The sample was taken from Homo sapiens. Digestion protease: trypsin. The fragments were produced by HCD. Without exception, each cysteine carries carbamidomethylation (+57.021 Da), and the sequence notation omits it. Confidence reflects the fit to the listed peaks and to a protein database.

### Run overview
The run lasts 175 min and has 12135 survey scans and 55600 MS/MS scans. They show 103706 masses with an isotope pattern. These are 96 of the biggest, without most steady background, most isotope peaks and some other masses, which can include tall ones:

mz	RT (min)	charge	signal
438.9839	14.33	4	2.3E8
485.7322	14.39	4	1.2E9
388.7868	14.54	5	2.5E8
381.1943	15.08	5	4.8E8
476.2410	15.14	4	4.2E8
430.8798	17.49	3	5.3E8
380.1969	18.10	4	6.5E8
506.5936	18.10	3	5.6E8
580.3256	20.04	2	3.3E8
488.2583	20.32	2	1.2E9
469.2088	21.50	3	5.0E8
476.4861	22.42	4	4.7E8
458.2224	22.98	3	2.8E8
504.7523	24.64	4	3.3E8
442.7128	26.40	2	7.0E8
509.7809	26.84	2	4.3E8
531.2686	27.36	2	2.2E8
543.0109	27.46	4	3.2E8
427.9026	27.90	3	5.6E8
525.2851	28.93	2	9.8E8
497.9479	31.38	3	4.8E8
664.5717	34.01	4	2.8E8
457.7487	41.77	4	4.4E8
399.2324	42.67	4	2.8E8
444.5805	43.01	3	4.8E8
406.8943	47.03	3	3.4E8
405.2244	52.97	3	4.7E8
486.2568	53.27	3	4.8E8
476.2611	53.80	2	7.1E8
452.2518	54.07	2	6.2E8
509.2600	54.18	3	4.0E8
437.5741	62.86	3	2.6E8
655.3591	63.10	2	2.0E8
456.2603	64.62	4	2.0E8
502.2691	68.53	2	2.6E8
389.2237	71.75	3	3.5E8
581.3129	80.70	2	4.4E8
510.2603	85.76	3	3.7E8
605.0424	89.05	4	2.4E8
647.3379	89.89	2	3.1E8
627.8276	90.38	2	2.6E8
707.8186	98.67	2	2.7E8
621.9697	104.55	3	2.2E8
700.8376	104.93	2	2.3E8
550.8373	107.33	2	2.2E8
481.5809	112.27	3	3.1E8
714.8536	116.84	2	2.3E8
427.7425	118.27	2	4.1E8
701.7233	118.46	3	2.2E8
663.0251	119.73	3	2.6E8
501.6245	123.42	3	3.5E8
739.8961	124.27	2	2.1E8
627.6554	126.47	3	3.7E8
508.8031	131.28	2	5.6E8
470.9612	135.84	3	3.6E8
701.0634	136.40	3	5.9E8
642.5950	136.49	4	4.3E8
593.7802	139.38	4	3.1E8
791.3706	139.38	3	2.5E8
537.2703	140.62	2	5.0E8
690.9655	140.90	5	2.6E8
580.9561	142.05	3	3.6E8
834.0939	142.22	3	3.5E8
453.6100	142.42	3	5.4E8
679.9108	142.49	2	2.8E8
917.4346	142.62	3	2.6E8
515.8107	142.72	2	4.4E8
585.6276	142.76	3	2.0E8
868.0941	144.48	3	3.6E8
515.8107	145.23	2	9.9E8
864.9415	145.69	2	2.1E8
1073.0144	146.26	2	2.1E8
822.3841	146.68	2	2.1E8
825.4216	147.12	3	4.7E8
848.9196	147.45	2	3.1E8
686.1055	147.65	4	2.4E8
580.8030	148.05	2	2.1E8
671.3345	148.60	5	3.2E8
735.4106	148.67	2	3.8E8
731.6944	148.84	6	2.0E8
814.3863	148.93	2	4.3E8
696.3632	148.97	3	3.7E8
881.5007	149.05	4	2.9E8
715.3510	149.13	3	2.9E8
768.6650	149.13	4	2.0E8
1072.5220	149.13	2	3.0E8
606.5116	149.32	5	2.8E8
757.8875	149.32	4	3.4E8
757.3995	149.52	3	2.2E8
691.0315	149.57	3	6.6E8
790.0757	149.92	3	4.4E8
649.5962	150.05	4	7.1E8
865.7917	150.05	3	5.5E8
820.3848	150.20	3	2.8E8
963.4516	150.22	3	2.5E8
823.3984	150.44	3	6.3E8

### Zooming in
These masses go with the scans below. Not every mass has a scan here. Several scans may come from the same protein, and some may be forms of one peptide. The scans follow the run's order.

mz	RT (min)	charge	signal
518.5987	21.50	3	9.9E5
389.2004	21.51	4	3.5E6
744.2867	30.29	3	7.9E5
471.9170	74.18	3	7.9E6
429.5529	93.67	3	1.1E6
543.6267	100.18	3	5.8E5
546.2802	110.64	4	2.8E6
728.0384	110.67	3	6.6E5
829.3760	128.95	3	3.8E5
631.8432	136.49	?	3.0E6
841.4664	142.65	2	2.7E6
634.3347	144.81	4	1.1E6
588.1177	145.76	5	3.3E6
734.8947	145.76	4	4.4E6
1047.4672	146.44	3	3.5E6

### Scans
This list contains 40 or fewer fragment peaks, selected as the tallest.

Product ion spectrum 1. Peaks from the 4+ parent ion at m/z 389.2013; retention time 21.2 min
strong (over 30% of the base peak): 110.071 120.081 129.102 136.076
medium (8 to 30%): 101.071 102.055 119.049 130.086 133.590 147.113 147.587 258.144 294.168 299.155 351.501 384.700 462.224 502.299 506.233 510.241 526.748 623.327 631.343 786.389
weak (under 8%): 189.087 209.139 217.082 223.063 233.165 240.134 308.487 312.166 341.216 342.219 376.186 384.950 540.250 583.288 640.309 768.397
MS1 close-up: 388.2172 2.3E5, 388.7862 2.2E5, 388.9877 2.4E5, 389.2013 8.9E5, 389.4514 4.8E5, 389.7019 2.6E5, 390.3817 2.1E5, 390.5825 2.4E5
Match: RHSELYHELNQK
Estimated confidence: firm, 99%
Marked peaks:
ion	m/z
y(1)	147.113
y(4)	502.299
y(5)	631.343
y(6)	768.397
y(6)++	384.700
b(2)	294.168
b(2)++	147.587
b(4)	510.241
b(5)	623.327
b(5)++	312.166
b(6)	786.389
b(7)++	462.224
b(7)+++	308.487
b(8)++	526.748
b(8)+++	351.501
b(9)++	583.288
b(10)++	640.309
y(1)-H2O	129.102
y(1)-NH3	130.086
y(2)-NH3	258.144
y(6)-NH3++	376.186
parent-NH3++++	384.950
internal SE-CO	189.087
internal SE	217.082
imm Q	101.071
imm E	102.055
imm H	110.071
imm Y	136.076

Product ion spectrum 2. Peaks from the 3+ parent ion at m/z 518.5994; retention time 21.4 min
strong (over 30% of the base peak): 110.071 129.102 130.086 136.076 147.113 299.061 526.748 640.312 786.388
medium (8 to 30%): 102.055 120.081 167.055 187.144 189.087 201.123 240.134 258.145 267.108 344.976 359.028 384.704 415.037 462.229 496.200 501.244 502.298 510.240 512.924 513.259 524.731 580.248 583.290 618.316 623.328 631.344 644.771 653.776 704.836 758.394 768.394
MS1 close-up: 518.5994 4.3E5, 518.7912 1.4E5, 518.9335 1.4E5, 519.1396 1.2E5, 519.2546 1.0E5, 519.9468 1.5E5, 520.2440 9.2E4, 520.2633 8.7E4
The same neutral mass as scan 1, at another charge and at about the same time. The peaks in common include scan 1's b(8)++, b(9)++, b(10)++, y(1), y(4), y(5), y(6) and y(6)++.
Match: RHSELYHELNQK
Estimated confidence: firm, 99%
Marked peaks:
ion	m/z
y(1)	147.113
y(4)	502.298
y(5)	631.344
y(6)	768.394
y(6)++	384.704
b(4)	510.240
b(5)	623.328
b(6)	786.388
b(7)++	462.229
b(8)++	526.748
b(9)++	583.290
b(10)++	640.312
y(1)-H2O	129.102
y(1)-NH3	130.086
y(2)-NH3	258.145
a(6)	758.394
parent-NH3+++	512.924
internal HE	267.108
imm E	102.055
imm H	110.071
imm Y	136.076
parent-NH3+++ isotope	513.259

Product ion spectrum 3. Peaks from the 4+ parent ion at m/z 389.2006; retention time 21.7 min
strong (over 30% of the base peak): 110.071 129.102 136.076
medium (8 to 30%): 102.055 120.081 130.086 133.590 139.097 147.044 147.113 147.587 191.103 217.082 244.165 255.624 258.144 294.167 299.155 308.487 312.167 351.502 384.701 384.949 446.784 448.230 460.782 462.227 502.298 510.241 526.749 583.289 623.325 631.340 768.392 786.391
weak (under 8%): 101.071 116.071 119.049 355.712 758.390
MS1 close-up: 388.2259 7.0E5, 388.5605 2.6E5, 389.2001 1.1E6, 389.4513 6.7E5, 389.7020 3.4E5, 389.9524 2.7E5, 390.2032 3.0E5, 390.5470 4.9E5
The same precursor as scan 1. Shared peaks include that scan's b(8)++, b(8)+++, b(9)++, y(1), y(4), y(5), y(6) and y(6)++.
Match: RHSELYHELNQK
Estimated confidence: firm, 99%
Marked peaks:
ion	m/z
y(1)	147.113
y(4)	502.298
y(5)	631.340
y(6)	768.392
y(6)++	384.701
b(2)	294.167
b(2)++	147.587
b(3)++	191.103
b(4)	510.241
b(4)++	255.624
b(5)	623.325
b(5)++	312.167
b(6)	786.391
b(7)++	462.227
b(7)+++	308.487
b(8)++	526.749
b(8)+++	351.502
b(9)++	583.289
y(1)-H2O	129.102
y(1)-NH3	130.086
y(2)-NH3	258.144
a(6)	758.390
internal SE	217.082
imm Q	101.071
imm E	102.055
imm H	110.071
imm Y	136.076

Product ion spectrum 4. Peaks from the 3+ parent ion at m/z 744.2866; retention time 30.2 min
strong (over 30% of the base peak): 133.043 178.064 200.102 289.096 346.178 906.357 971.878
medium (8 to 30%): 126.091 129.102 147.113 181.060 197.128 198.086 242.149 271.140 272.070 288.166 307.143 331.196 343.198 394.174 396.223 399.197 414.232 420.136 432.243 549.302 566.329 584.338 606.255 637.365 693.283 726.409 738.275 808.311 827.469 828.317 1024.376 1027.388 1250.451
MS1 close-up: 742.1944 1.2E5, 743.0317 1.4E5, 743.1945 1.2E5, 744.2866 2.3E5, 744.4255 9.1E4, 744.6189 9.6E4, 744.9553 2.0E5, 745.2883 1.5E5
Match: CQMGVCRADESEDSPDSCK
Estimated confidence: firm, 99%
Marked peaks:
ion	m/z
y(1)	147.113
y(2)	307.143
y(3)	394.174
y(5)	606.255
y(6)	693.283
y(7)	808.311
y(9)	1024.376
y(14)++	828.317
y(16)++	906.357
y(17)++	971.878
b(2)	289.096
b(3)	420.136
y(1)-H2O	129.102
y(11)-H2O	1250.451
y(18)-NH3++	1027.388
b(2)-NH3	272.070
a(1)	133.043
parent-H2O+++	738.275

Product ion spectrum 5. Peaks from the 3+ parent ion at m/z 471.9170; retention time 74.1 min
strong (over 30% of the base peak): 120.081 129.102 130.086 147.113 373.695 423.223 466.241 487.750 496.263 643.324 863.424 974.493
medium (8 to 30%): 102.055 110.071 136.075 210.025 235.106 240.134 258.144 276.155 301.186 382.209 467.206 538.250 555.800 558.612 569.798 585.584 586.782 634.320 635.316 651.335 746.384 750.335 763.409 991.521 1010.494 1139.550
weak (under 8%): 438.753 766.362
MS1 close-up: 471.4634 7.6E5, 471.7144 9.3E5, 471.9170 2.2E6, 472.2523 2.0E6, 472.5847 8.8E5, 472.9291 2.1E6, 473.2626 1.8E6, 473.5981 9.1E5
Match: KLRYSDLDFEK
Estimated confidence: firm, 99%
Marked peaks:
ion	m/z
y(1)	147.113
y(2)	276.155
y(3)	423.223
y(4)	538.250
y(5)	651.335
y(6)	766.362
y(9)++	586.782
y(10)++	643.324
b(6)	763.409
b(6)++	382.209
b(7)++	438.753
b(8)	991.521
b(8)++	496.263
b(9)++	569.798
b(10)++	634.320
y(1)-H2O	129.102
y(1)-NH3	130.086
y(2)-H2O	258.144
b(6)-NH3	746.384
b(6)-NH3++	373.695
b(8)-NH3	974.493
b(8)-NH3++	487.750
parent-NH3+++	466.241
imm E	102.055
imm F	120.081
imm Y	136.075

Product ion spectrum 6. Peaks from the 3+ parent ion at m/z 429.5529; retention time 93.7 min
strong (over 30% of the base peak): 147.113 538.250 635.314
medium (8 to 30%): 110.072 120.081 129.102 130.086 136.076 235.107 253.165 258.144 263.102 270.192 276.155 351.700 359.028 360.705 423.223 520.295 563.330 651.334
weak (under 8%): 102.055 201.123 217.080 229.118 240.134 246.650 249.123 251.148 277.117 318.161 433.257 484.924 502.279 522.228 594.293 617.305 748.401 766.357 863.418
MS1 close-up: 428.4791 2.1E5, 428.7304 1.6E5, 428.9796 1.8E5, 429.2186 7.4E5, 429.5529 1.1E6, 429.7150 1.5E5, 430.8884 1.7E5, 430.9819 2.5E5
Match: LRYSDLDFEK via the M+1 peak
Estimated confidence: firm, 99%
Marked peaks:
ion	m/z
y(1)	147.113
y(2)	276.155
y(3)	423.223
y(4)	538.250
y(5)	651.334
y(6)	766.357
b(2)	270.192
b(3)	433.257
b(5)	635.314
b(5)++	318.161
b(6)	748.401
b(7)	863.418
y(1)-H2O	129.102
y(1)-NH3	130.086
y(2)-H2O	258.144
b(2)-NH3	253.165
b(4)-H2O	502.279
b(5)-H2O	617.305
internal DL-CO	201.123
internal DL	229.118
internal DF-CO	235.107
internal FE-CO	249.123
internal DF	263.102
internal FE	277.117
internal RYSD	522.228
imm E	102.055
imm F	120.081
imm Y	136.076

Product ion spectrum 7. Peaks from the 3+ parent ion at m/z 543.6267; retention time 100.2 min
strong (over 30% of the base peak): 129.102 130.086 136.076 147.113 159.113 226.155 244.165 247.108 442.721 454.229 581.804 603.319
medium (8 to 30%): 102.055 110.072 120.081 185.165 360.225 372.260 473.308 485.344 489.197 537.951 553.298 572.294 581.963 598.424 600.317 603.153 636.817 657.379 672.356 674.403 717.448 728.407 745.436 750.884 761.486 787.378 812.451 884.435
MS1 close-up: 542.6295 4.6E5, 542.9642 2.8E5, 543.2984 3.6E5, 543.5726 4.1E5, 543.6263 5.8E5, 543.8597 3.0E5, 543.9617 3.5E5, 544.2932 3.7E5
Match: KFRLEAPDADELPK
Estimated confidence: firm, 99%
Marked peaks:
ion	m/z
y(1)	147.113
y(2)	244.165
y(6)	672.356
y(7)	787.378
y(8)	884.435
y(8)++	442.721
y(13)++	750.884
b(5)	674.403
b(6)	745.436
b(10)++	572.294
b(11)++	636.817
y(1)-H2O	129.102
y(1)-NH3	130.086
y(2)-H2O	226.155
b(5)-NH3	657.379
b(6)-NH3	728.407
parent-NH3+++	537.951
imm E	102.055
imm F	120.081

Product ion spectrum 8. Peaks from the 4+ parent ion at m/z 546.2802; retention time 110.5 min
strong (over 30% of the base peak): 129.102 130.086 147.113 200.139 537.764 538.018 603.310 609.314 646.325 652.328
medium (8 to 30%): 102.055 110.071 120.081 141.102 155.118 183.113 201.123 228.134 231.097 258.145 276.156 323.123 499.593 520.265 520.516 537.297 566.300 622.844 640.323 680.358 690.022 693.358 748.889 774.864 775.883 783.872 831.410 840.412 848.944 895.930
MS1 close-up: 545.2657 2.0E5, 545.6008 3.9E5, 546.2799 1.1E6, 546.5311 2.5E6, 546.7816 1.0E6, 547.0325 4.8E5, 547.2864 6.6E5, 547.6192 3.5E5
Match: NLEESLHDKERLAEEIEK
Estimated confidence: firm, 99%
Marked peaks:
ion	m/z
y(1)	147.113
y(2)	276.156
y(10)++	622.844
y(11)++	680.358
y(12)++	748.889
y(12)+++	499.593
y(14)++	848.944
y(14)+++	566.300
y(15)+++	609.314
y(16)+++	652.328
y(17)+++	690.022
b(2)	228.134
y(1)-H2O	129.102
y(1)-NH3	130.086
y(2)-H2O	258.145
a(2)	200.139
internal SL-H2O	183.113
internal SL	201.123
imm E	102.055
imm H	110.071

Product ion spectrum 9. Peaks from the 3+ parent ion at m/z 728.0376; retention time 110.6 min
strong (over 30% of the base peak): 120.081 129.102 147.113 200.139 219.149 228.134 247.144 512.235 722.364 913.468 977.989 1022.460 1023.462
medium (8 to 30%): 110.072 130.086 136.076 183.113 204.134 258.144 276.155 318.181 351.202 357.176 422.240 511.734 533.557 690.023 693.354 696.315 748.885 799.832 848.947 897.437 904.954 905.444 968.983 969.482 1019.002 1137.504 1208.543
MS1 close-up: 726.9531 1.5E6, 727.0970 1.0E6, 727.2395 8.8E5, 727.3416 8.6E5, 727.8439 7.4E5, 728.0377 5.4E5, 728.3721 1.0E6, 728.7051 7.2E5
Same neutral mass as scan 8, at another charge and at about the same time. Shared peaks include that scan's b(2), y(1), y(2), y(12)++, y(14)++ and y(17)+++.
Match: NLEESLHDKERLAEEIEK
Estimated confidence: good, 90%
Marked peaks:
ion	m/z
y(1)	147.113
y(2)	276.155
y(12)++	748.885
y(14)++	848.947
y(15)++	913.468
y(16)++	977.989
y(17)+++	690.023
b(2)	228.134
b(3)	357.176
b(15)++	897.437
y(1)-H2O	129.102
y(1)-NH3	130.086
y(2)-H2O	258.144
y(15)-NH3++	904.954
y(16)-H2O++	968.983
y(16)-NH3++	969.482
a(2)	200.139
parent-NH3+++	722.364
imm H	110.072

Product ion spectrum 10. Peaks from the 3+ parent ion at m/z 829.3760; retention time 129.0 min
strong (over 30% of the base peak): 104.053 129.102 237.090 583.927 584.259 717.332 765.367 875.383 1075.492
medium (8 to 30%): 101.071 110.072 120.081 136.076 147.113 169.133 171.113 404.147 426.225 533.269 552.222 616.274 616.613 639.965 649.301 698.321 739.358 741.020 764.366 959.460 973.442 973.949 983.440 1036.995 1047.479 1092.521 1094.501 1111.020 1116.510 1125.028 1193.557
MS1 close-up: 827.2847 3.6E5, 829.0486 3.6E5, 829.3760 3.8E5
Match: KDYEEYGPSICRHNPVFGVMS via the M+1 peak
Estimated confidence: tentative, 55%
Marked peaks:
ion	m/z
y(2)	237.090
b(14)++	875.383
b(16)++	973.442
b(18)++	1075.492
b(19)++	1125.028
b(19)-NH3++	1116.510
imm M	104.053
imm H	110.072
imm F	120.081
imm Y	136.076
b(16)++ isotope	973.949

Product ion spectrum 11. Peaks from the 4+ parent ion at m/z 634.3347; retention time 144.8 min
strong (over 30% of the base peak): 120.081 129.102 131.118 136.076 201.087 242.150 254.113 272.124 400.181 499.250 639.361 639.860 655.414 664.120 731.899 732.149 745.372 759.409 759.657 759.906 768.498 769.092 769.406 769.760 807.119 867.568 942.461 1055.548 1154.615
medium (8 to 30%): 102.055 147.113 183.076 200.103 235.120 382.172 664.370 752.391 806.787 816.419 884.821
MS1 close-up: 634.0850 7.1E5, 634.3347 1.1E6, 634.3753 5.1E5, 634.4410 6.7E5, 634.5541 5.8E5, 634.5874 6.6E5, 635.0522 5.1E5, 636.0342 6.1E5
Match: ARLGQLRGFMETEAAAQESLGLGK via the M+1 peak
Estimated confidence: tentative, 60%
Marked peaks:
ion	m/z
y(1)	147.113
y(22)+++	769.406
b(13)++	745.372
b(15)++	816.419
y(1)-H2O	129.102
imm E	102.055
imm F	120.081

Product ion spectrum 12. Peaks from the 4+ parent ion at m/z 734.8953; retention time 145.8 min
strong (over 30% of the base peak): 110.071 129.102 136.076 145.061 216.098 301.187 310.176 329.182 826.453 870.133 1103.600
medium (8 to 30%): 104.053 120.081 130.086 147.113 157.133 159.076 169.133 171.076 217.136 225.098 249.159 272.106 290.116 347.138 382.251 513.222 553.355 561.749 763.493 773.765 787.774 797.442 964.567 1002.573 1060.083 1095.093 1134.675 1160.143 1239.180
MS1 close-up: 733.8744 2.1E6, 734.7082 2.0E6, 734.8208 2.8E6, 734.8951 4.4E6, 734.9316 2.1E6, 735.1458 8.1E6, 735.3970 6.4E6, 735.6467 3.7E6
Match: SGAIMSALSDTEIQREIGISNPLHRLK
Estimated confidence: firm, 99%
Marked peaks:
ion	m/z
y(1)	147.113
y(4)	553.355
y(6)	763.493
y(6)++	382.251
y(8)	964.567
y(10)	1134.675
y(17)++	1002.573
y(18)++	1060.083
y(19)++	1103.600
y(20)++	1160.143
y(20)+++	773.765
y(21)+++	797.442
y(22)++	1239.180
y(22)+++	826.453
y(23)+++	870.133
b(2)	145.061
b(3)	216.098
b(4)	329.182
y(1)-H2O	129.102
y(1)-NH3	130.086
y(19)-NH3++	1095.093
a(4)	301.187
internal SA	159.076
internal MSA-H2O	272.106
internal MSA	290.116
imm M	104.053
imm H	110.071

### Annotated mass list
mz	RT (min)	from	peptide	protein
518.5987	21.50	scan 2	RHSELYHELNQK	ADGRB2
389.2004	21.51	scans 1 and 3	RHSELYHELNQK	ADGRB2
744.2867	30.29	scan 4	CQMGVCRADESEDSPDSCK	ADGRB2
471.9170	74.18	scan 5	KLRYSDLDFEK	ADGRB2
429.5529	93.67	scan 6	LRYSDLDFEK via the M+1 peak	ADGRB2
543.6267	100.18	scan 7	KFRLEAPDADELPK	ACO2
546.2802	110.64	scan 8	NLEESLHDKERLAEEIEK	PPFIA2
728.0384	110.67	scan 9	NLEESLHDKERLAEEIEK	PPFIA2
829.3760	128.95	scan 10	KDYEEYGPSICRHNPVFGVMS via the M+1 peak (uncertain)	ACTR3B, if the peptide is right
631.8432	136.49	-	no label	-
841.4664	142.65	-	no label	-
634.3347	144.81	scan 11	ARLGQLRGFMETEAAAQESLGLGK via the M+1 peak (uncertain)	PPFIA2, if the peptide is right
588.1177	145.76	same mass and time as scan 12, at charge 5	SGAIMSALSDTEIQREIGISNPLHRLK	PPFIA2 (or a close relative)
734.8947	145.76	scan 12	SGAIMSALSDTEIQREIGISNPLHRLK	PPFIA2 (or a close relative)
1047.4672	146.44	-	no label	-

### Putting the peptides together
- Scans 1, 2, 3, 4, 5 and 6: 4 peptides of Adhesion G protein-coupled receptor B2 (ADGRB2, O60241). These scans cover residues 1215-1233, 1463-1473 and 1480-1491 of its 1585 residues.
- Scans 8, 9 and 12: 2 peptides of Liprin-alpha-2 (PPFIA2, O75334). These scans cover residues 507-524 and 927-953 of its 1257 residues. 1 of the peptides could also come from a close relative. Scan 11 may belong here too.